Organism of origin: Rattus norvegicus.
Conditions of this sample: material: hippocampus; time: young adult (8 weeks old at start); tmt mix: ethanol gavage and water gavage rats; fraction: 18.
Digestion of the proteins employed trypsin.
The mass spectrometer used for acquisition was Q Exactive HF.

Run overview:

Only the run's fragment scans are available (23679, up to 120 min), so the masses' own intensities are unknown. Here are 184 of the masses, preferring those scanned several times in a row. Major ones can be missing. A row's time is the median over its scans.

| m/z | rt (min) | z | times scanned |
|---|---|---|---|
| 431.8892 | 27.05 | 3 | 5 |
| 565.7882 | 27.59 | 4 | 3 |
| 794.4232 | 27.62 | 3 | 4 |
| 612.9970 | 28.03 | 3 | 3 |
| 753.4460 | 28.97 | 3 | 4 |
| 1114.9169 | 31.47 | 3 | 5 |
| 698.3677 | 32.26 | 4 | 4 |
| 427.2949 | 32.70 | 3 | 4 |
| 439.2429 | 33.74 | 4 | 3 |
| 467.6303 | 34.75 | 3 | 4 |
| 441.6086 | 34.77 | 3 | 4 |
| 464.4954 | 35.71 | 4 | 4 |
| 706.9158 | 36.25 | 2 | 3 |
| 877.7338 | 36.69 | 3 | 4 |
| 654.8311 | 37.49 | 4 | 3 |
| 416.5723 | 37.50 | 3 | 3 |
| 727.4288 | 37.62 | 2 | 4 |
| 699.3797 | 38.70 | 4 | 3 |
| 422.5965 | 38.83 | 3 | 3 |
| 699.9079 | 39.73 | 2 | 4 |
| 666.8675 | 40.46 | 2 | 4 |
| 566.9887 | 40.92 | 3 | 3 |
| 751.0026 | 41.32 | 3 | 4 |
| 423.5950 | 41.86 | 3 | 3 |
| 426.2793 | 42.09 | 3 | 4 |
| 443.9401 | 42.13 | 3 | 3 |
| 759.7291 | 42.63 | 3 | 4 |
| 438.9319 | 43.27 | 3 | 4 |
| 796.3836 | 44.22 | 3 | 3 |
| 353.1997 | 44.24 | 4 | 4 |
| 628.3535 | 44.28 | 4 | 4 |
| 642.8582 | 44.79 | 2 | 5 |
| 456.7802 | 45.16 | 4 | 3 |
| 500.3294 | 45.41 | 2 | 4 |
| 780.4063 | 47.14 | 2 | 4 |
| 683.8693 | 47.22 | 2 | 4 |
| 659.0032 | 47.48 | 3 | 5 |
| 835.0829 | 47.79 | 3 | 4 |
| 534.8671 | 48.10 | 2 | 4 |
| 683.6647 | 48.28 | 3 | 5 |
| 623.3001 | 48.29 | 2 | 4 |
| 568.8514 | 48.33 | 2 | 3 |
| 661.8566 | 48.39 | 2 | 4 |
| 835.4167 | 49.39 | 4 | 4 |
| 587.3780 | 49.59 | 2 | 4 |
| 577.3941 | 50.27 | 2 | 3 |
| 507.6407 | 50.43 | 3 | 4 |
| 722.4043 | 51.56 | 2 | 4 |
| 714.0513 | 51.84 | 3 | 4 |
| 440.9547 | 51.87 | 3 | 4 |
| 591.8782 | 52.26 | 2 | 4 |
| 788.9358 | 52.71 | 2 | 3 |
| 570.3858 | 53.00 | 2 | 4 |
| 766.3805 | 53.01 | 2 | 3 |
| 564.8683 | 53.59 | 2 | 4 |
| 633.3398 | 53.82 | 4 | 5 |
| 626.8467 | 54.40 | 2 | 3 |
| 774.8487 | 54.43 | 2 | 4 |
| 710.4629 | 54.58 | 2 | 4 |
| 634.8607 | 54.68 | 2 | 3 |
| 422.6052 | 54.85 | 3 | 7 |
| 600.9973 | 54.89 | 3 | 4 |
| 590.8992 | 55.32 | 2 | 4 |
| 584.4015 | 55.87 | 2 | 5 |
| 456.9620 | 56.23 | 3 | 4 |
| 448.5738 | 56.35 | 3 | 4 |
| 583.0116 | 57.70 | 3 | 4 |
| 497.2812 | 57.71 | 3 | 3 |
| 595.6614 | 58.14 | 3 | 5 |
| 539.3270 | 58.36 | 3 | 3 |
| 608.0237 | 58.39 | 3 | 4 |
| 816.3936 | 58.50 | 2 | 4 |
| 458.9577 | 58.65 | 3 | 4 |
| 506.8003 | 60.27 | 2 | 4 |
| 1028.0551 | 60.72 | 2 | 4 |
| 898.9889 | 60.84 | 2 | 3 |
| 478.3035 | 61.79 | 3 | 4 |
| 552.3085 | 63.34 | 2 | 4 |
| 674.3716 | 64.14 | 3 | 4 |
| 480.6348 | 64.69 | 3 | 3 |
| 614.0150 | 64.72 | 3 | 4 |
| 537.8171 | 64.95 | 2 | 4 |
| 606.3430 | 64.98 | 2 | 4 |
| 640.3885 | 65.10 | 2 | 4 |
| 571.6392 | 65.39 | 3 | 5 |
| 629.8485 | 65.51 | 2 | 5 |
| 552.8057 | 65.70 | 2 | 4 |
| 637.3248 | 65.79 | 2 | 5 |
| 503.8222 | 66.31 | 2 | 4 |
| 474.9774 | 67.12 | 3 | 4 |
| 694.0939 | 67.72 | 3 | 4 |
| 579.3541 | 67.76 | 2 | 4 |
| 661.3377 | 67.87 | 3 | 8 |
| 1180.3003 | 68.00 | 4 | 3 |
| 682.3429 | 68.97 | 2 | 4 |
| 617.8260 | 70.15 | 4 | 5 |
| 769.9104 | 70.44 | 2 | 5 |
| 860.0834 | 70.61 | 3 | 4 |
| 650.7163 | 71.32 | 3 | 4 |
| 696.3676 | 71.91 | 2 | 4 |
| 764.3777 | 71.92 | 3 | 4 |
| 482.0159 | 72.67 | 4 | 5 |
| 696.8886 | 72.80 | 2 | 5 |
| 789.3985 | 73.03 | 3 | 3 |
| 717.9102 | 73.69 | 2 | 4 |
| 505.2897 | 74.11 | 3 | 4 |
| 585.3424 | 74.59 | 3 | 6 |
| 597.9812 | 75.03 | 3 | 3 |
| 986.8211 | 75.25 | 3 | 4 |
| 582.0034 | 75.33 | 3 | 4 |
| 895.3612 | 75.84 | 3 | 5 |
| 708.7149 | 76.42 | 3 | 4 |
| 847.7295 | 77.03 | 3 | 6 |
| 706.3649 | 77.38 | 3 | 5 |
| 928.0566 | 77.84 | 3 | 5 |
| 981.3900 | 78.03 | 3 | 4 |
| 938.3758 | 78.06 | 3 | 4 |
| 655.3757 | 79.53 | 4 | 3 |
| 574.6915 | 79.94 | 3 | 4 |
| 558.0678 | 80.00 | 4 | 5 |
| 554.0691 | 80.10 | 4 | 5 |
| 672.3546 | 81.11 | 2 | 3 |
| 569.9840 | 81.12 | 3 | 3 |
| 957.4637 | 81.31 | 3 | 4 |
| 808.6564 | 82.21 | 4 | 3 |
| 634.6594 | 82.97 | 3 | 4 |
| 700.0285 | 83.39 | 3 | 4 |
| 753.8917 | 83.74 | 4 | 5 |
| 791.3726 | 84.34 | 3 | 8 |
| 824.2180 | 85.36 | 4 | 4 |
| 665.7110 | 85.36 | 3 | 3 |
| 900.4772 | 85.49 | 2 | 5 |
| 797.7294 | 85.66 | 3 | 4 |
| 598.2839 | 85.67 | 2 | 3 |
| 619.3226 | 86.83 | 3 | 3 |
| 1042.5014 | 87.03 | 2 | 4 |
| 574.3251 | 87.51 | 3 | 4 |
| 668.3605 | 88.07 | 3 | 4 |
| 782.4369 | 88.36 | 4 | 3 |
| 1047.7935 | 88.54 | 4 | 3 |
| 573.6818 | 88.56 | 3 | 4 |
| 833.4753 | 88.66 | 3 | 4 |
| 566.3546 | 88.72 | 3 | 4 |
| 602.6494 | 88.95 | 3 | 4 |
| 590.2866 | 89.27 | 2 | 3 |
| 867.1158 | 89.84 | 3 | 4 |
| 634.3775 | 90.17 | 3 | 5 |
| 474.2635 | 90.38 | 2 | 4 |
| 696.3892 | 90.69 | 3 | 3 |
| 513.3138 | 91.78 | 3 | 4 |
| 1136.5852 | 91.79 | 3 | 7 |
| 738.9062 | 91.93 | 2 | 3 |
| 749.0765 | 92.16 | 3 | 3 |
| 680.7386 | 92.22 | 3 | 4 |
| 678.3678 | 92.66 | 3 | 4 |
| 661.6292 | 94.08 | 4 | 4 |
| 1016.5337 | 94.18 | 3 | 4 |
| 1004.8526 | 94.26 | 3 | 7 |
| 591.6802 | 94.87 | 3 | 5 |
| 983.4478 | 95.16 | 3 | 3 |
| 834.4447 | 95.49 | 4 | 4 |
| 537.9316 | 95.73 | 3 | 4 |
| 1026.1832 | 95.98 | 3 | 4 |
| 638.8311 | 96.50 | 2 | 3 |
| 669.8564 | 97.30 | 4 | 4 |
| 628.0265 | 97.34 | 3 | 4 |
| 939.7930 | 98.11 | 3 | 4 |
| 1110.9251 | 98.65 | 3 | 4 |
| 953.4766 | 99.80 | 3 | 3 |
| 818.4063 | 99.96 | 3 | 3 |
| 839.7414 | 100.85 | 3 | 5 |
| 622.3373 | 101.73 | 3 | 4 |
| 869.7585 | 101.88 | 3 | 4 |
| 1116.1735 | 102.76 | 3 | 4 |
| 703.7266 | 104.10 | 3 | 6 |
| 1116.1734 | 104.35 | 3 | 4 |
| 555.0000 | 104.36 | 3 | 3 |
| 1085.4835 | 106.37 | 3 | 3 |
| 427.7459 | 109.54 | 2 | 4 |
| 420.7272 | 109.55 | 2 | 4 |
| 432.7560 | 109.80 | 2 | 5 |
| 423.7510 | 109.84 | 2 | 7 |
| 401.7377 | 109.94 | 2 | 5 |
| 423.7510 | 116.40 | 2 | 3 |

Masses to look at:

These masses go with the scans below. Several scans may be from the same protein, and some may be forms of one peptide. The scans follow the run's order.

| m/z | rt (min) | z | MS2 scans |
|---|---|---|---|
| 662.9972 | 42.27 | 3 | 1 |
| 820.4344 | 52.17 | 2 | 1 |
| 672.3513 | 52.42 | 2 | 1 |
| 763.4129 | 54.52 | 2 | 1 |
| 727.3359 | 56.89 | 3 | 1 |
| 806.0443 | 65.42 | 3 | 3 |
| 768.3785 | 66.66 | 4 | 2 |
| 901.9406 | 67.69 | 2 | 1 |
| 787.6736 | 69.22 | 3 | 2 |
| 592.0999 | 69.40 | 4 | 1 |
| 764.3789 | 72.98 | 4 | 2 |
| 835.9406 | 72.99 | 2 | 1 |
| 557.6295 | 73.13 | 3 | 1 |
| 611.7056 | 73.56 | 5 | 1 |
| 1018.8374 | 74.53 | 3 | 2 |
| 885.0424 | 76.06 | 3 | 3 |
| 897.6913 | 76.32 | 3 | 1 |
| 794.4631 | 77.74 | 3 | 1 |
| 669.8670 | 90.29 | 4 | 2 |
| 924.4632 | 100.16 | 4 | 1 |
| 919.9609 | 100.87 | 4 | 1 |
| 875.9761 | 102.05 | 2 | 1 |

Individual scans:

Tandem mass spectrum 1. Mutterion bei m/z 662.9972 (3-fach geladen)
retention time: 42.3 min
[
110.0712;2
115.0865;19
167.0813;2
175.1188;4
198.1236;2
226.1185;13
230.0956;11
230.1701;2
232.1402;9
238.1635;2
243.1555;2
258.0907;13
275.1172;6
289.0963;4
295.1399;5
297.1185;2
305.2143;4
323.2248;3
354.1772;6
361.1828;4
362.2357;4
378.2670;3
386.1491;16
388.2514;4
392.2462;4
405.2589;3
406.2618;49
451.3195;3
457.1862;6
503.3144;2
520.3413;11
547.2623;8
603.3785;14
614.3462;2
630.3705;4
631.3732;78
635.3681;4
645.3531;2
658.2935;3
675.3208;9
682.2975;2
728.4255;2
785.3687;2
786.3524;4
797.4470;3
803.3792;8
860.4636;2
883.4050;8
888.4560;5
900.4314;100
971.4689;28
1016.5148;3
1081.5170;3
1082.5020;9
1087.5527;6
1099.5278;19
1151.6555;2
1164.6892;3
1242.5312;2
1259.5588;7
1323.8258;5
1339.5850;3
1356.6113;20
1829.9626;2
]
Peak assignments: y1 = 175.12, internal PQ-CO = 198.12, internal PQ = 226.12, internal PC[Carbamidomethyl]-CO = 230.10, y2 = 232.14, internal PC[Carbamidomethyl] = 258.09, internal C[Carbamidomethyl]Q = 289.10, intact tag = 305.21, internal PQQ = 354.18, y3 = 361.18, a1 = 378.27, internal QPC[Carbamidomethyl] = 386.15, b1 = 406.26, internal PC[Carbamidomethyl]QA = 457.19, b2 = 503.31, y4 = 547.26, a3 = 603.38, b3-NH3 = 614.35, b3 = 631.37, y5-NH3 = 658.29, y5 = 675.32, internal PQPC[Carbamidomethyl]QA = 682.30, b4 = 728.43, y6-H2O = 785.37, y6-NH3 = 786.35, y6 = 803.38, a5 = 860.46, y7-NH3 = 883.41, b5 = 888.46, y7 = 900.43, y8 = 971.47, b6 = 1016.51, y9-H2O = 1081.52, y9-NH3 = 1082.50, b7 = 1087.55, y9 = 1099.53, y10-NH3 = 1242.53, y10 = 1259.56, y11-NH3 = 1339.59, y11 = 1356.61
Candidate sequences:
* [TMTpro]-TPQPC[Carbamidomethyl]QAPQQWEGR (99%)
From: Mammalian ependymin-related protein 1 (Epdr1, Q5XII0)

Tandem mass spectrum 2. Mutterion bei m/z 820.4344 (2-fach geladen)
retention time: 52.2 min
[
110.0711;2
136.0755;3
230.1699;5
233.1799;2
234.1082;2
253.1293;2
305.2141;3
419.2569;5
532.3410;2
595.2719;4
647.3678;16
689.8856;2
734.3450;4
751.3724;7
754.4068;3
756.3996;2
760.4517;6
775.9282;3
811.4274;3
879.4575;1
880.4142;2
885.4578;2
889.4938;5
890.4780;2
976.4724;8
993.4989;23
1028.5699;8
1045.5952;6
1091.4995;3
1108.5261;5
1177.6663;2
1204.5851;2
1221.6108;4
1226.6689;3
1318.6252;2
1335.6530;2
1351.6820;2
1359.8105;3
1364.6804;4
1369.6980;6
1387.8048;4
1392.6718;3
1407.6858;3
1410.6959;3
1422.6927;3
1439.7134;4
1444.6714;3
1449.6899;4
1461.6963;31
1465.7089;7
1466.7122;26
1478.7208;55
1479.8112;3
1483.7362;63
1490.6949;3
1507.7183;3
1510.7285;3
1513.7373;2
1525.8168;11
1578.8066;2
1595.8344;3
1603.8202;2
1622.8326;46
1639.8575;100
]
Peak assignments: imm. Y = 136.08, y2 = 234.11, intact tag = 305.21, b1 = 419.26, b2 = 532.34, y5 = 595.27, b3 = 647.37, y6-NH3 = 734.35, y6 = 751.37, b10^2+ = 754.41, b4 = 760.45, p-H2O^2+ = 811.43, y7 = 880.41, b5 = 889.49, y8-NH3 = 976.47, y8 = 993.50, b6-NH3 = 1028.57, b6 = 1045.60, y9-NH3 = 1091.50, y9 = 1108.53, y10-NH3 = 1204.59, y10 = 1221.61, b8-NH3 = 1226.67, p = 1639.86
Candidate sequences:
* [TMTpro]-NLDIERPTYTN (99%)
From: Tubulin alpha-1A chain (Tuba1a, P68370) (or a close relative)

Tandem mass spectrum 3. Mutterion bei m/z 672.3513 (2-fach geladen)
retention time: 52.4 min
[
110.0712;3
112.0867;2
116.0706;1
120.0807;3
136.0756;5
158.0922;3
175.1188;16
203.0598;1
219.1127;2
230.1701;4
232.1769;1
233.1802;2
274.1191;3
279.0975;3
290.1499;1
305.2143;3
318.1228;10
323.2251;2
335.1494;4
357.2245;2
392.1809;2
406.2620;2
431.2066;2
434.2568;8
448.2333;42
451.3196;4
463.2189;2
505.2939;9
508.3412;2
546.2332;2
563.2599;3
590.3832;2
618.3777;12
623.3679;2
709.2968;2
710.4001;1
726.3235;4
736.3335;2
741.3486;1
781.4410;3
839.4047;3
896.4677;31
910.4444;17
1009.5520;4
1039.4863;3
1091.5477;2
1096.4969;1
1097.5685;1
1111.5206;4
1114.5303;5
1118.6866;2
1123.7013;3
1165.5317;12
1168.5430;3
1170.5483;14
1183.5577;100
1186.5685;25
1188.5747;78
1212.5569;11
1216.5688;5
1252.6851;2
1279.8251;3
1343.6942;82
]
Peak assignments: imm. R-NH3 = 112.09, imm. Y = 136.08, y1-NH3 = 158.09, y1 = 175.12, intact tag = 305.21, y2-NH3 = 318.12, y2 = 335.15, internal IYD = 392.18, a1 = 406.26, y3-NH3 = 431.21, b1 = 434.26, y3 = 448.23, internal AIYD = 463.22, b2 = 505.29, y4-NH3 = 546.23, y4 = 563.26, a3 = 590.38, b3 = 618.38, y5-NH3 = 709.30, y5 = 726.32, b4 = 781.44, y6 = 839.40, b5 = 896.47, y7 = 910.44, b6 = 1009.55, p = 1343.69
Candidate sequences:
* [TMTpro]-EAIYDIC[Carbamidomethyl]R (99%)
From: Tubulin alpha-1A chain (Tuba1a, P68370) (or a close relative)

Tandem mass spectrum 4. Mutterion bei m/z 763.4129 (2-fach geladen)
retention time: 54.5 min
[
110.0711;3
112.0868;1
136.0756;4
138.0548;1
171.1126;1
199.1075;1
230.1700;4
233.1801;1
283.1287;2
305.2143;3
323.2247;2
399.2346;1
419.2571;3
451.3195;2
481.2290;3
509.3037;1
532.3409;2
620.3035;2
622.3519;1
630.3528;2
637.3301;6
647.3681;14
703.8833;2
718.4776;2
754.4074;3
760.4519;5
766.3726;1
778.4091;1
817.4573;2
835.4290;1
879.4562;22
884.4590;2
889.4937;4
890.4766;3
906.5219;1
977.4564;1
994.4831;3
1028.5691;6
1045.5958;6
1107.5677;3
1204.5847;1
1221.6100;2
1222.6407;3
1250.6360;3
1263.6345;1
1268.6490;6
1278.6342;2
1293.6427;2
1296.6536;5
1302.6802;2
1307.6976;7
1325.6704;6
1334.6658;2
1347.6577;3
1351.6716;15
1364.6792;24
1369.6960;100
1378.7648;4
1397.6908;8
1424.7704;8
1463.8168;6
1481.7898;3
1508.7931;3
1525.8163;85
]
Compared with scan 2, the neutral mass is about 114.04 Da lighter. The peaks in common include that scan's b1, b2, b3, b4, b5 and b6. Moved by the same mass: scan 2's y5 to 481.23 (y4 here), y6 to 637.33 (y5 here), y7 to 766.37 (y6 here), y8 to 879.46 (y7 here), y9 to 994.48 (y8 here).
Peak assignments: imm. R-NH3 = 112.09, imm. Y = 136.08, y2 = 283.13, intact tag = 305.21, internal IER = 399.23, b1 = 419.26, y4 = 481.23, b2 = 532.34, y5-NH3 = 620.30, b8^2+ = 622.35, y5 = 637.33, b3 = 647.37, b9^2+ = 703.88, p-H2O^2+ = 754.41, b4 = 760.45, y6 = 766.37, y7 = 879.46, b5 = 889.49, y8-NH3 = 977.46, y8 = 994.48, b6-NH3 = 1028.57, b6 = 1045.60, y9 = 1107.57, p = 1525.82
Candidate sequences:
* [TMTpro]-NLDIERPTYT (99%)
From: Tubulin alpha-1A chain (Tuba1a, P68370) (or a close relative)

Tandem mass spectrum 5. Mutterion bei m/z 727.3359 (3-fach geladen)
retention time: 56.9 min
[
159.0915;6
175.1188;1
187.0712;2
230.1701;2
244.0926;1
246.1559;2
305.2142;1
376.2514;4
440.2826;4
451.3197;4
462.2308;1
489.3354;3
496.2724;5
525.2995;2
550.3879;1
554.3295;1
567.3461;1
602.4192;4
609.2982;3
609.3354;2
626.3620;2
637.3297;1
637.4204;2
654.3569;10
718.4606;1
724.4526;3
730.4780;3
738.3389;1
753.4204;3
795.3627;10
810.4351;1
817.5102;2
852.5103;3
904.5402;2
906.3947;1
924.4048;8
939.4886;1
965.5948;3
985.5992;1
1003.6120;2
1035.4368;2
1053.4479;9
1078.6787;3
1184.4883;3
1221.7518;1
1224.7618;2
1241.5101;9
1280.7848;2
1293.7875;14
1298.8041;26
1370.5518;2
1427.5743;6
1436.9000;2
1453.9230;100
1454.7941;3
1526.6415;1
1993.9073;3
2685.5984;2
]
Peak assignments: imm. W = 159.09, y1 = 175.12, internal GEG = 244.09, y2 = 246.16, intact tag = 305.21, y4 = 462.23, y5 = 609.30, a2 = 626.36, b2 = 654.36, y6 = 738.34, b3 = 753.42, y7 = 795.36, y8-H2O = 906.39, y8 = 924.40, b5 = 939.49, y9-H2O = 1035.44, y9 = 1053.45, y10 = 1184.49, y11 = 1241.51, y12 = 1370.55, y13 = 1427.57, y14 = 1526.64
Candidate sequences:
* [TMTpro]-WYVGEGMEEGEFSEAR (99%)
From: Tubulin alpha-1A chain (Tuba1a, P68370) (or a close relative)

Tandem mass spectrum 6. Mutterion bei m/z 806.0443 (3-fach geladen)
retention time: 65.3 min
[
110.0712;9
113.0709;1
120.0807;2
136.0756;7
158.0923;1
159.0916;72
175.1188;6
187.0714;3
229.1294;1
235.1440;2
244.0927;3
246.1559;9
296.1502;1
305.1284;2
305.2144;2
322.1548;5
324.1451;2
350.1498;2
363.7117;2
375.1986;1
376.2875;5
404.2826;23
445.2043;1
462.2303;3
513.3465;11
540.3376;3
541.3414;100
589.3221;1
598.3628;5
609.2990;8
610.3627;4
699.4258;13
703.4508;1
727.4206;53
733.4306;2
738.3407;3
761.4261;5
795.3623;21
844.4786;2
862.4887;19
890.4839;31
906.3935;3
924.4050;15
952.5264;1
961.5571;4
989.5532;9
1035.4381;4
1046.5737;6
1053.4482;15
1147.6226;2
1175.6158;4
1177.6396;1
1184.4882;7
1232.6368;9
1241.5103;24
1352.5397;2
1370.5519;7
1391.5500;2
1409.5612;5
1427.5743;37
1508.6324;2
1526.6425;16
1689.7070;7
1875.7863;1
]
Relative to scan 5, the neutral mass is about 236.13 Da heavier. The peaks in common include scan 5's y7, y8, y9, y10, y11, y12, y13 and y14. Moved by the same mass: scan 5's b2 to 890.48 (b4 here), b3 to 989.55 (b5 here), b5 to 1175.62 (b7 here).
Peak assignments: imm. H = 110.07, imm. F = 120.08, imm. Y = 136.08, y1-NH3 = 158.09, imm. W = 159.09, y1 = 175.12, internal GE = 187.07, y2-NH3 = 229.13, internal GEG = 244.09, y2 = 246.16, y5-H2O^2+ = 296.15, intact tag = 305.21, internal WY-CO = 322.15, internal HW = 324.15, internal WY = 350.15, y3 = 375.20, a1 = 376.29, b1 = 404.28, y4-NH3 = 445.20, y4 = 462.23, a2 = 513.35, b2 = 541.34, y5 = 609.30, a3 = 699.43, b3 = 727.42, y6 = 738.34, y7 = 795.36, a4 = 862.49, b4 = 890.48, y8-H2O = 906.39, y8 = 924.41, a5 = 961.56, b5 = 989.55, y9-H2O = 1035.44, b6 = 1046.57, y9 = 1053.45, a7 = 1147.62, b7 = 1175.62, y10 = 1184.49, b8 = 1232.64, y11 = 1241.51, y12-H2O = 1352.54, y12 = 1370.55, y13-H2O = 1409.56, y13 = 1427.57, y14-H2O = 1508.63, y14 = 1526.64, y15 = 1689.71, y16 = 1875.79
Candidate sequences:
* [TMTpro]-VHWYVGEGMEEGEFSEAR (99%)
From: Tubulin alpha-1A chain (Tuba1a, P68370) (or a close relative)

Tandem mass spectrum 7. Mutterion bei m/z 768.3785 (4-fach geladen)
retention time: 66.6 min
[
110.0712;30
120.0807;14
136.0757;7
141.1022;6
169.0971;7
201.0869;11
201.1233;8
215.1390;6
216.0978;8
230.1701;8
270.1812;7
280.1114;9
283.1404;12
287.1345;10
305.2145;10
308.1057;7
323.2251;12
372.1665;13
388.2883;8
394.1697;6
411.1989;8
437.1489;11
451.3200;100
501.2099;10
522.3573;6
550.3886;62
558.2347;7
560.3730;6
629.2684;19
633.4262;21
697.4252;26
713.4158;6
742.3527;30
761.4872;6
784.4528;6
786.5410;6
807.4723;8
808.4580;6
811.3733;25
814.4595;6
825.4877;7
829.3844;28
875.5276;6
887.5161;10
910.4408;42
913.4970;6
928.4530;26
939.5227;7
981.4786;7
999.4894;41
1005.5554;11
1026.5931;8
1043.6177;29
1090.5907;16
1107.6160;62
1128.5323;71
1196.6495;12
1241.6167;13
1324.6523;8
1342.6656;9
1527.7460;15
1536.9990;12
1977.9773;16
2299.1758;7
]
Peak assignments: imm. H = 110.07, imm. F = 120.08, imm. Y = 136.08, internal PA-CO = 141.10, internal PA = 169.10, internal AE = 201.09, internal LS = 201.12, internal IT = 215.14, internal TN = 216.10, internal C[Carbamidomethyl]F-CO = 280.11, internal PAN = 283.14, internal TNA = 287.13, intact tag = 305.21, internal C[Carbamidomethyl]F = 308.11, b3 = 372.17, internal PANQ = 411.20, internal C[Carbamidomethyl]FE = 437.15, y1 = 451.32, b4 = 501.21, y2 = 550.39, internal YHEQ = 558.23, b5 = 629.27, y3-CH4SO = 633.43, y3 = 697.43, b6 = 742.35, y4-CH4SO = 761.49, y4-H2O = 807.47, y4-NH3 = 808.46, b7-H2O = 811.37, y4 = 825.49, b7 = 829.38, y5-CH4SO = 875.53, b8-H2O = 910.44, b8 = 928.45, y5 = 939.52, b9-H2O = 981.48, b9 = 999.49, y7-CH4SO = 1043.62, y7-NH3 = 1090.59, y7 = 1107.62, b10 = 1128.53, b11 = 1241.62, b12-H2O = 1324.65, b12 = 1342.67, b14 = 1527.75
Candidate sequences:
* AYHEQLSVAEITNAC[Carbamidomethyl]FEPANQM[Oxidation]VK[TMTpro] (99%)
From: Tubulin alpha-1A chain (Tuba1a, P68370) (or a close relative)

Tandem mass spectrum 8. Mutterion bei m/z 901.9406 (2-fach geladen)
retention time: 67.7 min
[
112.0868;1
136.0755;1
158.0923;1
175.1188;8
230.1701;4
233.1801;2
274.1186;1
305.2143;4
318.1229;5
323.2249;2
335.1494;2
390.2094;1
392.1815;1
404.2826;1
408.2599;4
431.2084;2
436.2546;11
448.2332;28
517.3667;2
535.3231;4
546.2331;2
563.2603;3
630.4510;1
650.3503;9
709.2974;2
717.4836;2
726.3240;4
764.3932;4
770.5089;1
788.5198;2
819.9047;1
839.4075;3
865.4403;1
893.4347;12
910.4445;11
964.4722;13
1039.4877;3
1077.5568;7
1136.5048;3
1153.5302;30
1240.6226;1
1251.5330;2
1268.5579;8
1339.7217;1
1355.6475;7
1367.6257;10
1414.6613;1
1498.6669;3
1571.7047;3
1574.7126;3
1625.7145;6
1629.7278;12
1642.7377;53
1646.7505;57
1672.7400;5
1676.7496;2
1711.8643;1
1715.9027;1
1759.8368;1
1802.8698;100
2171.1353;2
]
Against scan 3, this peptide measures about 459.18 Da heavier. Shared peaks include that scan's y1, y2, y3, y4, y5, y6 and y7. Moved by the same mass: that scan's b1 to 893.43 (b5 here), b2 to 964.47 (b6 here), b3 to 1077.56 (b7 here), b4 to 1240.62 (b8 here), b5 to 1355.65 (b9 here).
Peak assignments: imm. R-NH3 = 112.09, imm. Y = 136.08, y1-NH3 = 158.09, y1 = 175.12, intact tag = 305.21, y2-NH3 = 318.12, y2 = 335.15, internal IYD = 392.18, a1 = 408.26, y3-NH3 = 431.21, b1 = 436.25, y3 = 448.23, b2 = 535.32, y4-NH3 = 546.23, y4 = 563.26, b3 = 650.35, y5-NH3 = 709.30, y5 = 726.32, b4 = 764.39, y6 = 839.41, a5 = 865.44, b5 = 893.43, y7 = 910.44, b6 = 964.47, y8 = 1039.49, b7 = 1077.56, y9-NH3 = 1136.50, y9 = 1153.53, b8 = 1240.62, y10-NH3 = 1251.53, y10 = 1268.56, b9 = 1355.65, y11 = 1367.63, p = 1802.87
Candidate sequences:
* [TMTpro]-MVDNEAIYDIC[Carbamidomethyl]R (99%)
From: Tubulin alpha-1A chain (Tuba1a, P68370) (or a close relative)

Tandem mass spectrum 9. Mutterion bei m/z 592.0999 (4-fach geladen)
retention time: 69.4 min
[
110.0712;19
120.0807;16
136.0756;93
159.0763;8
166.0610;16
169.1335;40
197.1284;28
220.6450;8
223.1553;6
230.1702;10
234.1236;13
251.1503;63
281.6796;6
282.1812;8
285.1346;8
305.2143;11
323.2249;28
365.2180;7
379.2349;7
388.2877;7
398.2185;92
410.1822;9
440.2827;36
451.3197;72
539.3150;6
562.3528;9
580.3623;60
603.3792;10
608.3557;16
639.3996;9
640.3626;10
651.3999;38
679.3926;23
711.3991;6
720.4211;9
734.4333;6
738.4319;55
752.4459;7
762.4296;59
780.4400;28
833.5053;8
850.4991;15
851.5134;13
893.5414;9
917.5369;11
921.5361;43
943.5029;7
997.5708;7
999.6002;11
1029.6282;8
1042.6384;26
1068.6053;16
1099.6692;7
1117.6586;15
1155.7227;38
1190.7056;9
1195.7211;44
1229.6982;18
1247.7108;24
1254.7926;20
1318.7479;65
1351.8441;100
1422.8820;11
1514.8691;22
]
Peak assignments: imm. H = 110.07, imm. F = 120.08, imm. Y = 136.08, y2-H2O^2+ = 281.68, internal PLA = 282.18, intact tag = 305.21, y1 = 451.32, y2-H2O = 562.35, y2 = 580.36, y3 = 651.40, y4-H2O = 720.42, y4 = 738.43, y5-H2O = 833.51, y5 = 851.51, y7-H2O = 1029.63, b8-H2O = 1229.70, b8 = 1247.71, b9 = 1318.75, b11 = 1514.87
Candidate sequences:
* [TMTpro]-IHFPLATYAPVISAEK[TMTpro] (90%)
From: Tubulin alpha-1A chain (Tuba1a, P68370) (or a close relative)

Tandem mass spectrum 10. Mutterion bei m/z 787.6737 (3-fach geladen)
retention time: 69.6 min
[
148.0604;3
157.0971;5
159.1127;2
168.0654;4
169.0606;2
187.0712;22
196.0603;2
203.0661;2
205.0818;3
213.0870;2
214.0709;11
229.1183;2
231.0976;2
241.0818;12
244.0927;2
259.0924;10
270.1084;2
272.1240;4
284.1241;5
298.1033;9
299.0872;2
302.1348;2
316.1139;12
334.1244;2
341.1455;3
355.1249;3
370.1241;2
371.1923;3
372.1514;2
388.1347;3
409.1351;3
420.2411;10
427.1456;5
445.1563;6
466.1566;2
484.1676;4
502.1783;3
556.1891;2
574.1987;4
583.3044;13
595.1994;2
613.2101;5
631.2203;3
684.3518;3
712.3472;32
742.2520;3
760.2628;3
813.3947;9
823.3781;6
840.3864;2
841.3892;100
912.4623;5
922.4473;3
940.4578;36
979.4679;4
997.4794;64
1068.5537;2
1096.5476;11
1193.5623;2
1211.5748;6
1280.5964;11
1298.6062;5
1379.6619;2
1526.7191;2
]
Peak assignments: y1 = 148.06, internal VG = 157.10, y2-H2O = 187.07, internal DS = 203.07, y2 = 205.08, internal EV = 229.12, internal EE-CO = 231.10, internal EE-H2O = 241.08, internal GEG = 244.09, internal EE = 259.09, internal GVD = 272.12, internal VDS-H2O = 284.12, internal VDS = 302.13, y3-H2O = 316.11, y3 = 334.12, internal EEE-H2O = 370.12, internal VGVD = 371.19, internal EEE = 388.13, b1 = 420.24, y4-H2O = 445.16, y5-H2O = 574.20, b2 = 583.30, y6-H2O = 631.22, a3 = 684.35, b3 = 712.35, y7-H2O = 760.26, a4 = 813.39, b4-H2O = 823.38, b4 = 841.39, a5 = 912.46, b5-H2O = 922.45, b5 = 940.46, b6-H2O = 979.47, b6 = 997.48, a7 = 1068.55, b7 = 1096.55, b8-H2O = 1193.56, b8 = 1211.57, b9-H2O = 1280.60, b9 = 1298.61, b10-H2O = 1379.66, b11 = 1526.72
Candidate sequences:
* [TMTpro]-DYEEVGVDSVEGEGEEEGE (99%)
From: Tubulin alpha-1A chain (Tuba1a, P68370) (or a close relative)

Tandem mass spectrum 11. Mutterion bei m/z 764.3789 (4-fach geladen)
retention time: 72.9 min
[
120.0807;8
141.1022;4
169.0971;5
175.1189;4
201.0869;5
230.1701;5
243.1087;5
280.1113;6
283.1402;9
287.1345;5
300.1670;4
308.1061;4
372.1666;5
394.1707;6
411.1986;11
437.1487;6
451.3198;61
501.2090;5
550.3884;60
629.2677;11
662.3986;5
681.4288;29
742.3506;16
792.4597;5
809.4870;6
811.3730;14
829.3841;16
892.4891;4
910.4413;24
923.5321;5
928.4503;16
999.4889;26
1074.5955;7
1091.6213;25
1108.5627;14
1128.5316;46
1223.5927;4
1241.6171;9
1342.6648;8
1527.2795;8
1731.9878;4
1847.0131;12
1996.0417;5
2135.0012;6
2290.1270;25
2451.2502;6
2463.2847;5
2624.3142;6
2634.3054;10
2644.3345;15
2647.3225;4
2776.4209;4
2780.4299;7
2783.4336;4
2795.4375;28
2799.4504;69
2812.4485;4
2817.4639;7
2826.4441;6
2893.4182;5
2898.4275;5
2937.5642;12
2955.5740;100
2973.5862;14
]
Compared with scan 7, the neutral mass is about 16.00 Da lighter. Shared peaks include that scan's b7, b8, b9, b10, b11, b12, y1 and y2. Shifted by that mass: that scan's y3 to 681.43, y4 to 809.49, y5 to 923.53, y7 to 1091.62.
Peak assignments: imm. F = 120.08, internal PA-CO = 141.10, internal PA = 169.10, internal AE = 201.09, internal NQ = 243.11, internal C[Carbamidomethyl]F-CO = 280.11, internal PAN = 283.14, internal TNA = 287.13, internal C[Carbamidomethyl]F = 308.11, b3 = 372.17, internal PANQ = 411.20, internal C[Carbamidomethyl]FE = 437.15, y1 = 451.32, b4 = 501.21, y2 = 550.39, b5 = 629.27, y3 = 681.43, b6 = 742.35, y4-NH3 = 792.46, y4 = 809.49, b7-H2O = 811.37, b7 = 829.38, b8-H2O = 910.44, y5 = 923.53, b8 = 928.45, b9 = 999.49, y7-NH3 = 1074.60, y7 = 1091.62, b10 = 1128.53, b11 = 1241.62, b12 = 1342.66
Candidate sequences:
* AYHEQLSVAEITNAC[Carbamidomethyl]FEPANQMVK[TMTpro] (99%)
From: Tubulin alpha-1A chain (Tuba1a, P68370) (or a close relative)

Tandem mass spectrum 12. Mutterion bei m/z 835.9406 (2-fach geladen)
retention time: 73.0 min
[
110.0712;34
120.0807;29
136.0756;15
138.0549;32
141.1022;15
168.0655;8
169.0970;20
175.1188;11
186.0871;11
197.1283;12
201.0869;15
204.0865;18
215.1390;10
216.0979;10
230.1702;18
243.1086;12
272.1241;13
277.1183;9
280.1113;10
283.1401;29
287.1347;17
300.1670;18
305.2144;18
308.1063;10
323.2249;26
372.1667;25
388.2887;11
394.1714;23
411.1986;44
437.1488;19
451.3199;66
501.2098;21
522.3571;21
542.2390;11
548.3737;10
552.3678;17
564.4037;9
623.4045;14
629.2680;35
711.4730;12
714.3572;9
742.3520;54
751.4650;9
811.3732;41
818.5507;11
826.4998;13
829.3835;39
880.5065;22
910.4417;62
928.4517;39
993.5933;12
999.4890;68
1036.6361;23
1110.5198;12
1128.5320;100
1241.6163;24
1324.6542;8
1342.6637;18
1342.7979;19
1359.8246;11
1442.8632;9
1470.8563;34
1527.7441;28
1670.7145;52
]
Peak assignments: imm. F = 120.08, b3 = 272.12, intact tag = 305.21, y1 = 451.32, y2 = 552.37, y3 = 623.40, y4 = 751.47, y5 = 880.51, y6 = 993.59
Candidate sequences:
* DGVMFQIEQATK[TMTpro] (90%)
From: Mammalian ependymin-related protein 1 (Epdr1, Q5XII0)

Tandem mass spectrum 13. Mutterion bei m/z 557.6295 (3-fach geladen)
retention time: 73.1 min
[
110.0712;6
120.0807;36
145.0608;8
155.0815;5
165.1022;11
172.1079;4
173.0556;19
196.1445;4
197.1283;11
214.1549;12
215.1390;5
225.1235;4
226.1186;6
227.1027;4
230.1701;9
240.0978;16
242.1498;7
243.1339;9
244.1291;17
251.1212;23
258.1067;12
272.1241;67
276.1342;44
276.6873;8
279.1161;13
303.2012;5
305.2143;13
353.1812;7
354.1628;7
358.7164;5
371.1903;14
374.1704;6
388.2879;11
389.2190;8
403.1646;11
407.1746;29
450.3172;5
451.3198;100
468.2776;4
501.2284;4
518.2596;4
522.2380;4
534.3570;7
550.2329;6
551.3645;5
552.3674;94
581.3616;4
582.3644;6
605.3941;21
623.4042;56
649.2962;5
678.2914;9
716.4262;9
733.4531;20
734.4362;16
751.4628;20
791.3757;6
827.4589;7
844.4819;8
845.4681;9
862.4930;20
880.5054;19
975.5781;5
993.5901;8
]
The same neutral mass as scan 12, in a different charge state and at about the same time. The peaks in common include that scan's b3, y1, y2, y3, y4, y5 and y6.
Peak assignments: imm. F = 120.08, a2 = 145.06, b2 = 173.06, internal QI-CO = 214.15, internal IE-CO = 215.14, internal IE-H2O = 225.12, internal EQ-H2O = 240.10, internal QI = 242.15, internal IE = 243.13, a3 = 244.13, internal MF-CO = 251.12, internal EQ = 258.11, b3 = 272.12, internal FQ = 276.13, y2^2+ = 276.69, internal MF = 279.12, y3-H2O^2+ = 303.20, intact tag = 305.21, internal QIE-H2O = 353.18, internal QIE = 371.19, internal FQI = 389.22, b4 = 403.16, internal MFQ = 407.17, y1 = 451.32, internal FQIE = 518.26, a5 = 522.24, y2-H2O = 534.36, b5 = 550.23, y2 = 552.37, y3-H2O = 605.39, y3 = 623.40, b6 = 678.29, y4-H2O = 733.45, y4-NH3 = 734.44, y4 = 751.46, b7 = 791.38, y5-H2O = 862.49, y5 = 880.51, y6-H2O = 975.58, y6 = 993.59
Candidate sequences:
* DGVMFQIEQATK[TMTpro] (99%)
From: Mammalian ependymin-related protein 1 (Epdr1, Q5XII0)

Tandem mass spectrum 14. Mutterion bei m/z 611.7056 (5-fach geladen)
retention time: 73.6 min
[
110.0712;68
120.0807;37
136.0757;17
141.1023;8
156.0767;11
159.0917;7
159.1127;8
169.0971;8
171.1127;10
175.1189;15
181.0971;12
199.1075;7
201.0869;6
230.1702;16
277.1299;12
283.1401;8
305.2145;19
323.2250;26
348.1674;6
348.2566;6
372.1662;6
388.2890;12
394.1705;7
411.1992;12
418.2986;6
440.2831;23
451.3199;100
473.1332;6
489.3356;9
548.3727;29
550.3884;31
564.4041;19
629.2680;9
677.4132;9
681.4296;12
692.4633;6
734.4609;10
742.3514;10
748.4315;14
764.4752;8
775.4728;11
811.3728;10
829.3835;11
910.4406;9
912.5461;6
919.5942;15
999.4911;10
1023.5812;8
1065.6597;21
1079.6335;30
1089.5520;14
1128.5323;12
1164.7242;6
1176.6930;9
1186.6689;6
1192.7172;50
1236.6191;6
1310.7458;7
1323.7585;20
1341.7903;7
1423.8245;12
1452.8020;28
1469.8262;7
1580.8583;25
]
The same neutral mass as scan 11, in a different charge state. The peaks in common include that scan's b5, b6, b7, b9, b10, y1, y2 and y3.
Peak assignments: imm. H = 110.07, imm. F = 120.08, imm. Y = 136.08, internal PAN = 283.14, intact tag = 305.21, b3 = 372.17, internal PANQ = 411.20, y1 = 451.32, y2 = 550.39, b5 = 629.27, y3 = 681.43, b6 = 742.35, b7-H2O = 811.37, b7 = 829.38, b8-H2O = 910.44, b9 = 999.49, b10 = 1128.53
Candidate sequences:
* AYHEQLSVAEITNAC[Carbamidomethyl]FEPANQMVK[TMTpro] (90%)
From: Tubulin alpha-1A chain (Tuba1a, P68370) (or a close relative)

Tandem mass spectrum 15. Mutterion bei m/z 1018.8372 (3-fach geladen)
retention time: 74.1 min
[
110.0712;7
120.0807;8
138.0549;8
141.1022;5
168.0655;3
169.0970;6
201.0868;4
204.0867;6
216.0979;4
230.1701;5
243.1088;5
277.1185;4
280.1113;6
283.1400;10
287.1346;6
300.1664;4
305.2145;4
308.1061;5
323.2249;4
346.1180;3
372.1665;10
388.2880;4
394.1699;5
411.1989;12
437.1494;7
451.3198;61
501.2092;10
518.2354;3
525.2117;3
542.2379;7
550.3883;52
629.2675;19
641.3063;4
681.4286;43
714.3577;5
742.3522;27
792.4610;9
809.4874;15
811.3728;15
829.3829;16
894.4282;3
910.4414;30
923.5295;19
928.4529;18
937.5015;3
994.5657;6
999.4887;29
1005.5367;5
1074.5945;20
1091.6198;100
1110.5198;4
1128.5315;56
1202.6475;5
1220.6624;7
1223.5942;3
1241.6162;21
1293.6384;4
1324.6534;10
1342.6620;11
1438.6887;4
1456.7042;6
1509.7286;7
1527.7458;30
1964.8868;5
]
The same neutral mass as scan 14, at another charge. The peaks in common include scan 14's b5, b6, b7, b9, b10, y1, y2 and y3.
Peak assignments: imm. H = 110.07, imm. F = 120.08, internal PA-CO = 141.10, internal PA = 169.10, internal AE = 201.09, internal TN = 216.10, internal NQ = 243.11, internal FE = 277.12, internal C[Carbamidomethyl]F-CO = 280.11, internal PAN = 283.14, internal TNA = 287.13, intact tag = 305.21, internal C[Carbamidomethyl]F = 308.11, internal NAC[Carbamidomethyl] = 346.12, b3 = 372.17, internal PANQ = 411.20, internal C[Carbamidomethyl]FE = 437.15, y1 = 451.32, b4 = 501.21, internal PANQM = 542.24, y2 = 550.39, b5 = 629.27, internal PANQMV = 641.31, y3 = 681.43, a6 = 714.36, b6 = 742.35, y4-NH3 = 792.46, y4 = 809.49, b7-H2O = 811.37, b7 = 829.38, b8-H2O = 910.44, y5 = 923.53, b8 = 928.45, y6 = 994.57, b9 = 999.49, y7-NH3 = 1074.59, y7 = 1091.62, b10-H2O = 1110.52, b10 = 1128.53, y8-H2O = 1202.65, y8 = 1220.66, b11-H2O = 1223.59, b11 = 1241.62, b12-H2O = 1324.65, b12 = 1342.66, b13-H2O = 1438.69, b13 = 1456.70, b14-H2O = 1509.73, b14 = 1527.75
Candidate sequences:
* AYHEQLSVAEITNAC[Carbamidomethyl]FEPANQMVK[TMTpro] (99%)
From: Tubulin alpha-1A chain (Tuba1a, P68370) (or a close relative)

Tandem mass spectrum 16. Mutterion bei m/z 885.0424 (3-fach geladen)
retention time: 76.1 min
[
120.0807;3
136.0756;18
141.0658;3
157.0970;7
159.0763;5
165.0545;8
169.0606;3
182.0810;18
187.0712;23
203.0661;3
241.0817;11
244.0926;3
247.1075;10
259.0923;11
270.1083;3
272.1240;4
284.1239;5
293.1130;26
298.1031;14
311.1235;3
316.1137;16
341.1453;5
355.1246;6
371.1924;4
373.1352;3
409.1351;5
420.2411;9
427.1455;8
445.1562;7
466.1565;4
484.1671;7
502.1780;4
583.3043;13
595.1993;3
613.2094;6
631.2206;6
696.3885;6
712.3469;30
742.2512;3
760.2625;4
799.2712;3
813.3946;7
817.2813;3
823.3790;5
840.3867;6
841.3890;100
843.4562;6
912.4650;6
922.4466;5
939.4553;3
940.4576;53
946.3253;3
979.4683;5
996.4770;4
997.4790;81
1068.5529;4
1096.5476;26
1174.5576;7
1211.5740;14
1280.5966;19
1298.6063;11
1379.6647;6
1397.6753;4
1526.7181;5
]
Compared with scan 10, the neutral mass is about 292.11 Da heavier. Shared peaks include scan 10's b3, b4, b5, b6, b7, b8, b9 and b11.
Peak assignments: imm. Y = 136.08, internal VG = 157.10, internal EG-CO = 159.08, internal EG-H2O = 169.06, y1 = 182.08, internal EG = 187.07, internal DS = 203.07, internal EE-H2O = 241.08, internal GEG = 244.09, internal EE = 259.09, internal GVD = 272.12, y2-H2O = 293.11, internal EGE-H2O = 298.10, y2 = 311.12, internal EGE = 316.11, internal VGVD = 371.19, internal EGEG = 373.14, b1 = 420.24, internal EGEE = 445.16, b2 = 583.30, b3 = 712.35, a4 = 813.39, b4-H2O = 823.38, b4 = 841.39, a5 = 912.47, b5-H2O = 922.45, b5 = 940.46, b6-H2O = 979.47, b6 = 997.48, a7 = 1068.55, b7 = 1096.55, b8 = 1211.57, b9-H2O = 1280.60, b9 = 1298.61, b10-H2O = 1379.66, b10 = 1397.68, b11 = 1526.72
Candidate sequences:
* [TMTpro]-DYEEVGVDSVEGEGEEEGEEY (99%)
From: Tubulin alpha-1A chain (Tuba1a, P68370) (or a close relative)

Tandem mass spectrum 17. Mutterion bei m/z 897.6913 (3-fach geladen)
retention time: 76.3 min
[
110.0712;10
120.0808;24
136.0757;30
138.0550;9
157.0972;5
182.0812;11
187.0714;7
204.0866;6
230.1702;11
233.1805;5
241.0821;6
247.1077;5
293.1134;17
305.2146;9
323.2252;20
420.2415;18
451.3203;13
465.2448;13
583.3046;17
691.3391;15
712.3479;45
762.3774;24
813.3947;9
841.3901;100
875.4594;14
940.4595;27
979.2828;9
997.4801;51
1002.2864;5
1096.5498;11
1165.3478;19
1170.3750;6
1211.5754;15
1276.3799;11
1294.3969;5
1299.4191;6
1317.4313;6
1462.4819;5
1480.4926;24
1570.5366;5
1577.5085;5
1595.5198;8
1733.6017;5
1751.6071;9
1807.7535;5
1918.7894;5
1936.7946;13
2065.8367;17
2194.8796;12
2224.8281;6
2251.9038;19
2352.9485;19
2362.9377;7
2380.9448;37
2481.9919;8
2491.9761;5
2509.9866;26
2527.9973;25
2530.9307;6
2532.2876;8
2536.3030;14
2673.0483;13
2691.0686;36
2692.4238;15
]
Peak assignments: -
Candidate sequences: unassigned

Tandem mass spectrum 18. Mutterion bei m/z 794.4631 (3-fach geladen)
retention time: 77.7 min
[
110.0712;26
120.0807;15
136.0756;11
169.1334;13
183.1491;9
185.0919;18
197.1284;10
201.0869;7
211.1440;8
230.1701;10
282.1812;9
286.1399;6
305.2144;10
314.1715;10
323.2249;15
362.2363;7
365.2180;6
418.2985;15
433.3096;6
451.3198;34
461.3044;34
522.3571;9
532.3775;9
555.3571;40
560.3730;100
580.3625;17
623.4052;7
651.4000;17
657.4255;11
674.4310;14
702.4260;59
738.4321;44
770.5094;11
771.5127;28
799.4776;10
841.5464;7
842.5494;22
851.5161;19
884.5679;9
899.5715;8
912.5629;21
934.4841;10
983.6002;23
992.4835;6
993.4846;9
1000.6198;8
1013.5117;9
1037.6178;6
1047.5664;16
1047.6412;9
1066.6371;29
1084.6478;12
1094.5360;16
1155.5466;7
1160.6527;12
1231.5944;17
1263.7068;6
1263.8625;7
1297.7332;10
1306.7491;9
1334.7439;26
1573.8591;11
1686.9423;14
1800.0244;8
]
Peak assignments: -
Candidate sequences: no confident match

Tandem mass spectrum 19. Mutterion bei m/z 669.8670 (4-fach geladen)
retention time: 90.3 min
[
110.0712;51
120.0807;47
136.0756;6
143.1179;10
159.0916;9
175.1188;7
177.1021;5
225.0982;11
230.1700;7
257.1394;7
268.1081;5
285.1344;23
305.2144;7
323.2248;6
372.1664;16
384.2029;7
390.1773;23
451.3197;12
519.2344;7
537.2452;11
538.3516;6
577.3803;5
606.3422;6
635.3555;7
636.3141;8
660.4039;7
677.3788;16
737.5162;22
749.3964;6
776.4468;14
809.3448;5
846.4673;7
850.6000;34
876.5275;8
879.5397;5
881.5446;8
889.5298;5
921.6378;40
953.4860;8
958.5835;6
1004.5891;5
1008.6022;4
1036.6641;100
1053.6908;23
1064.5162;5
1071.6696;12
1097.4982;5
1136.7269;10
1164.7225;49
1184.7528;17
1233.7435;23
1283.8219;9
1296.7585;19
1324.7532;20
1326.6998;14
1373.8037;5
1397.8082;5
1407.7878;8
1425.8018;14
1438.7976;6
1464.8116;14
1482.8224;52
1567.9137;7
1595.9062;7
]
Peak assignments: imm. H = 110.07, imm. F = 120.08, internal HS = 225.10, internal FH-CO = 257.14, internal FH = 285.13, intact tag = 305.21, y3-H2O = 372.17, internal VFH = 384.20, y3 = 390.18, y4-H2O = 519.23, y4 = 537.25, y5 = 636.31, b1 = 737.52, y6 = 749.40, b2 = 850.60, b3 = 921.64, y8 = 953.49, b4 = 1036.66, y9-NH3 = 1064.52, a5 = 1136.73, b5 = 1164.72, a6 = 1296.76, b6 = 1324.75, a7 = 1397.81, b7-H2O = 1407.79, b7 = 1425.80, b8-H2O = 1464.81, b8 = 1482.82, a9 = 1567.91, b9 = 1595.91
Candidate sequences:
* [TMTpro]-K[TMTpro]LADQC[Carbamidomethyl]TGLQGFLVFHSF (99%)
From: Tubulin alpha-1A chain (Tuba1a, P68370) (or a close relative)

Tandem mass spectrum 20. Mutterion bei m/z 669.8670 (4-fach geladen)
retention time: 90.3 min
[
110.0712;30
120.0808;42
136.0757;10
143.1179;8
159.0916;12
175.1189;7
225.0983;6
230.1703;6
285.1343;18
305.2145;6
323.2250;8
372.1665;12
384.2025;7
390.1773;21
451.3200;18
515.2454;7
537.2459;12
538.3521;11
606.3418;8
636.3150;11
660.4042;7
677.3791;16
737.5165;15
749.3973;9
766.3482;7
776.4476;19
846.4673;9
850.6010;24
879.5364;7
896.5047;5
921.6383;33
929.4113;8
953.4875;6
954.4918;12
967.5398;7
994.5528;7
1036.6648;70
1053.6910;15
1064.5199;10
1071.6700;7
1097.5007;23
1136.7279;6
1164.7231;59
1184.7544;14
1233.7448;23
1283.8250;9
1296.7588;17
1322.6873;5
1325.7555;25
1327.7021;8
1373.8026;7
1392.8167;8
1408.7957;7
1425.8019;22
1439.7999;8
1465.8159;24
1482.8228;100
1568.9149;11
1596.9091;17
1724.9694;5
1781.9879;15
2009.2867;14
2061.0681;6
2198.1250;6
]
The same precursor as scan 19 and at about the same time. Shared peaks include scan 19's b5, b7, b8, y3, y4, y5, y6 and y8.
Peak assignments: imm. H = 110.07, imm. F = 120.08, internal HS = 225.10, internal FH = 285.13, intact tag = 305.21, y3-H2O = 372.17, internal VFH = 384.20, y3 = 390.18, y4 = 537.25, y5 = 636.32, b1 = 737.52, y6 = 749.40, b2 = 850.60, b3 = 921.64, y8 = 953.49, b4 = 1036.66, y9-NH3 = 1064.52, a5 = 1136.73, b5 = 1164.72, b7 = 1425.80, b8 = 1482.82
Candidate sequences:
* [TMTpro]-K[TMTpro]LADQC[Carbamidomethyl]TGLQGFLVFHSF (99%)
From: Tubulin alpha-1A chain (Tuba1a, P68370) (or a close relative)

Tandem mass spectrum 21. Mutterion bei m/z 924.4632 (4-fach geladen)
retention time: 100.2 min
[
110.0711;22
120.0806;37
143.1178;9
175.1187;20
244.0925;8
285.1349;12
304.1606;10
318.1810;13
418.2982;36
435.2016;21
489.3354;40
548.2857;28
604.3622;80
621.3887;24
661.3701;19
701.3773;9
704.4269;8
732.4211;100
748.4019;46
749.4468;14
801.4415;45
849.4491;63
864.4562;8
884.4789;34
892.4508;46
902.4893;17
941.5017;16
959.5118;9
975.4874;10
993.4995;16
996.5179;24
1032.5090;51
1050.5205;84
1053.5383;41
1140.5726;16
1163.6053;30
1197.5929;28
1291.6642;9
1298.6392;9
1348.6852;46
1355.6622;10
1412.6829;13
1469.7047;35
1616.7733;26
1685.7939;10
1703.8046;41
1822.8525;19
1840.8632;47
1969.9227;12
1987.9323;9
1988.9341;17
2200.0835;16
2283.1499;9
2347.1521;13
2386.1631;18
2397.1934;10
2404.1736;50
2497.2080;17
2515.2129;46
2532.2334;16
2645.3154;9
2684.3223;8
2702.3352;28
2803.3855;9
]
Peak assignments: imm. H = 110.07, imm. F = 120.08, y1 = 175.12, internal DQ = 244.09, internal FH = 285.13, y2 = 304.16, internal GFL = 318.18, b1 = 418.30, y3 = 435.20, b2 = 489.34, y4 = 548.29, b3 = 604.36, y5 = 661.37, a4 = 704.43, b4 = 732.42, y6 = 748.40, y7 = 849.45, a5 = 864.46, b5 = 892.45, b6-H2O = 975.49, b6 = 993.50, y8 = 996.52, b7-H2O = 1032.51, b7 = 1050.52, y9 = 1053.54, y10 = 1140.57, b8 = 1163.61, y11 = 1197.59, b9 = 1291.66, y12 = 1298.64, b10 = 1348.69, y13 = 1355.66, y14 = 1412.68, y15 = 1469.70, y16 = 1616.77, y17-H2O = 1685.79, y17 = 1703.80, y18-H2O = 1822.85, y18 = 1840.86, y19-H2O = 1969.92, y19 = 1987.93, y19 isotope = 1988.93, y21 = 2200.08, b18 = 2283.15, y22 = 2347.15, y23-H2O = 2386.16, b20 = 2397.19, y23 = 2404.17, y24-NH3 = 2515.21, y24 = 2532.23, y25 = 2645.32, y26-H2O = 2684.32, y26 = 2702.34, y27 = 2803.39
Candidate sequences:
* [TMTpro]-LADQC[Carbamidomethyl]TGLQGFLVFHSFGGGTGSGFTSLLMER (99%)
From: Tubulin alpha-1A chain (Tuba1a, P68370) (or a close relative)

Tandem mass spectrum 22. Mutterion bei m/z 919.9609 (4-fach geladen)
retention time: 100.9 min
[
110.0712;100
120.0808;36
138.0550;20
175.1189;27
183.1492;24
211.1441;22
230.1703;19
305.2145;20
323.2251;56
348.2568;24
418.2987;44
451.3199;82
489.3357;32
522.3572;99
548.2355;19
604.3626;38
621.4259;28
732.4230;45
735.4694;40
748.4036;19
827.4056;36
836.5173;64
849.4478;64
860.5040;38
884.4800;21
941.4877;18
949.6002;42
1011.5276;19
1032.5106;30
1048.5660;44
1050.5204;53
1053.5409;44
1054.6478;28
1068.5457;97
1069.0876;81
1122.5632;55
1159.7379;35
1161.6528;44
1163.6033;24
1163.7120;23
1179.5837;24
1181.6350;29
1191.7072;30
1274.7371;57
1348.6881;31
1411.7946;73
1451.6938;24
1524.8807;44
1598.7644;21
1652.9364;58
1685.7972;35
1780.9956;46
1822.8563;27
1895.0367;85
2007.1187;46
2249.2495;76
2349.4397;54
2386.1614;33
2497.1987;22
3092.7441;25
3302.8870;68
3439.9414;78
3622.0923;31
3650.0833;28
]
Compared with scan 21, this peptide measures about 18.01 Da lighter. Recurring here: that scan's b4, b7, b8, b10, y1, y6, y7 and y9. Moved by the same mass: that scan's y10 to 1122.56, y11 to 1179.58, y15 to 1451.69, y16 to 1598.76, y17 to 1685.80.
Peak assignments: imm. H = 110.07, imm. F = 120.08, y1 = 175.12, intact tag = 305.21, b1 = 418.30, b2 = 489.34, b3 = 604.36, b4 = 732.42, y6 = 748.40, y7 = 849.45, b7-H2O = 1032.51, b7 = 1050.52, y9 = 1053.54, y10 = 1122.56, b8 = 1163.60, y11 = 1179.58, b10 = 1348.69, y15 = 1451.69, y16 = 1598.76, y17 = 1685.80, y18 = 1822.86, y23 = 2386.16, y24-NH3 = 2497.20
Candidate sequences:
* [TMTpro]-LADQC[Carbamidomethyl]TGLQGFLVFHSFGGGTGS[Dehydrated]GFTSLLMER (85%)
From: Tubulin alpha-1A chain (Tuba1a, P68370) (or a close relative)

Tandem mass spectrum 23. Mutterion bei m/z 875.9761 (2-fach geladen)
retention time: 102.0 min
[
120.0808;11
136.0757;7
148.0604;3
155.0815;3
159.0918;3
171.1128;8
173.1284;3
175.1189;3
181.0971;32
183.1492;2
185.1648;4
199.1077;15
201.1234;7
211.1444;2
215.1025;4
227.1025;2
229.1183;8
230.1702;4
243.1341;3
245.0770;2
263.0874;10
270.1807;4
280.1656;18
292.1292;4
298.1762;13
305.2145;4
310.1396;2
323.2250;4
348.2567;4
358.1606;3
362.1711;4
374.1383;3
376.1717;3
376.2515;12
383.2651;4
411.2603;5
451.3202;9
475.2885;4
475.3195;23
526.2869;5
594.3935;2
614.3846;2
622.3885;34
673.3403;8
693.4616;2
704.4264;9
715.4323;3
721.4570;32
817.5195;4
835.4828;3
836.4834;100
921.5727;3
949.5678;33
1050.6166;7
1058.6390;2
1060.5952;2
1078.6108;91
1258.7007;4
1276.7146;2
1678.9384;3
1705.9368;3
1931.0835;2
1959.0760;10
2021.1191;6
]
Peak assignments: imm. F = 120.08, y1 = 148.06, internal PT-CO = 171.11, internal TV-CO = 173.13, internal PT-H2O = 181.10, internal PT = 199.11, internal TV = 201.12, internal VD = 215.10, internal EP = 227.10, internal DL = 229.12, internal LE = 243.13, y2-H2O = 245.08, y2 = 263.09, internal PTV-H2O = 280.17, internal PTV = 298.18, intact tag = 305.21, a1 = 348.26, y3-H2O = 358.16, internal FVD = 362.17, y3 = 376.17, b1 = 376.25, internal PTVI = 411.26, b2 = 475.32, internal PTVID = 526.29, a3 = 594.39, b3 = 622.39, y6 = 673.34, a4 = 693.46, b4 = 721.46, b5 = 836.48, a6 = 921.57, b6 = 949.57, a7 = 1050.62, b7-H2O = 1060.60, b7 = 1078.61, b9-H2O = 1258.70, b9 = 1276.71
Candidate sequences:
* [TMTpro]-AVFVDLEPTVIDE (99%)
From: Tubulin alpha-1A chain (Tuba1a, P68370) (or a close relative)

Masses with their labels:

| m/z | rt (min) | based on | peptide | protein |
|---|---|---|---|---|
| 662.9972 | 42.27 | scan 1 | [TMTpro]-TPQPC[Carbamidomethyl]QAPQQWEGR | Epdr1 |
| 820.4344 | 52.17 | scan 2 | [TMTpro]-NLDIERPTYTN | Tuba1a (or a close relative) |
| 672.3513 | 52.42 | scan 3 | [TMTpro]-EAIYDIC[Carbamidomethyl]R | Tuba1a (or a close relative) |
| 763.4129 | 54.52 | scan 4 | [TMTpro]-NLDIERPTYT | Tuba1a (or a close relative) |
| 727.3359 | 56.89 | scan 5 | [TMTpro]-WYVGEGMEEGEFSEAR | Tuba1a (or a close relative) |
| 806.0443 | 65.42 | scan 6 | [TMTpro]-VHWYVGEGMEEGEFSEAR | Tuba1a (or a close relative) |
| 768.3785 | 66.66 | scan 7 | AYHEQLSVAEITNAC[Carbamidomethyl]FEPANQM[Oxidation]VK[TMTpro] | Tuba1a (or a close relative) |
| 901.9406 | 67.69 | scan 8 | [TMTpro]-MVDNEAIYDIC[Carbamidomethyl]R | Tuba1a (or a close relative) |
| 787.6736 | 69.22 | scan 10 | [TMTpro]-DYEEVGVDSVEGEGEEEGE | Tuba1a (or a close relative) |
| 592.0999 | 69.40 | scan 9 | [TMTpro]-IHFPLATYAPVISAEK[TMTpro] | Tuba1a (or a close relative) |
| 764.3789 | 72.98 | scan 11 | AYHEQLSVAEITNAC[Carbamidomethyl]FEPANQMVK[TMTpro] | Tuba1a (or a close relative) |
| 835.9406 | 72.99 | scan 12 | DGVMFQIEQATK[TMTpro] | Epdr1 |
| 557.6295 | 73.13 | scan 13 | DGVMFQIEQATK[TMTpro] | Epdr1 |
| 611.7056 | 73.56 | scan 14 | AYHEQLSVAEITNAC[Carbamidomethyl]FEPANQMVK[TMTpro] | Tuba1a (or a close relative) |
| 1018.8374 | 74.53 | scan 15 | AYHEQLSVAEITNAC[Carbamidomethyl]FEPANQMVK[TMTpro] | Tuba1a (or a close relative) |
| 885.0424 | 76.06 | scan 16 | [TMTpro]-DYEEVGVDSVEGEGEEEGEEY | Tuba1a (or a close relative) |
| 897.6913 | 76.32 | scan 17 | unlabelled | - |
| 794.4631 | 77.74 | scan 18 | unlabelled | - |
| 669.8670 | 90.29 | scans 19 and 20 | [TMTpro]-K[TMTpro]LADQC[Carbamidomethyl]TGLQGFLVFHSF | Tuba1a (or a close relative) |
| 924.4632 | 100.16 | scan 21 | [TMTpro]-LADQC[Carbamidomethyl]TGLQGFLVFHSFGGGTGSGFTSLLMER | Tuba1a (or a close relative) |
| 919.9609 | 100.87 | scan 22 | [TMTpro]-LADQC[Carbamidomethyl]TGLQGFLVFHSFGGGTGS[Dehydrated]GFTSLLMER | Tuba1a (or a close relative) |
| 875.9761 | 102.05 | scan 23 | [TMTpro]-AVFVDLEPTVIDE | Tuba1a (or a close relative) |

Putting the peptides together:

- Scans 1, 12 and 13: 2 peptides of Mammalian ependymin-related protein 1 (Epdr1, Q5XII0). These scans cover residues 38-51 and 100-111 of its 224 residues.
- Scans 2, 3, 4, 5, 6, 7, 8, 9, 10, 11, 14, 15, 16, 19, 20, 21, 22 and 23: 13 peptides of Tubulin alpha-1A chain (Tuba1a, P68370). These scans cover residues 65-77, 124-156, 203-214, 216-226, 265-304, 405-422 and 431-451 of its 451 residues. Each could also come from a close relative.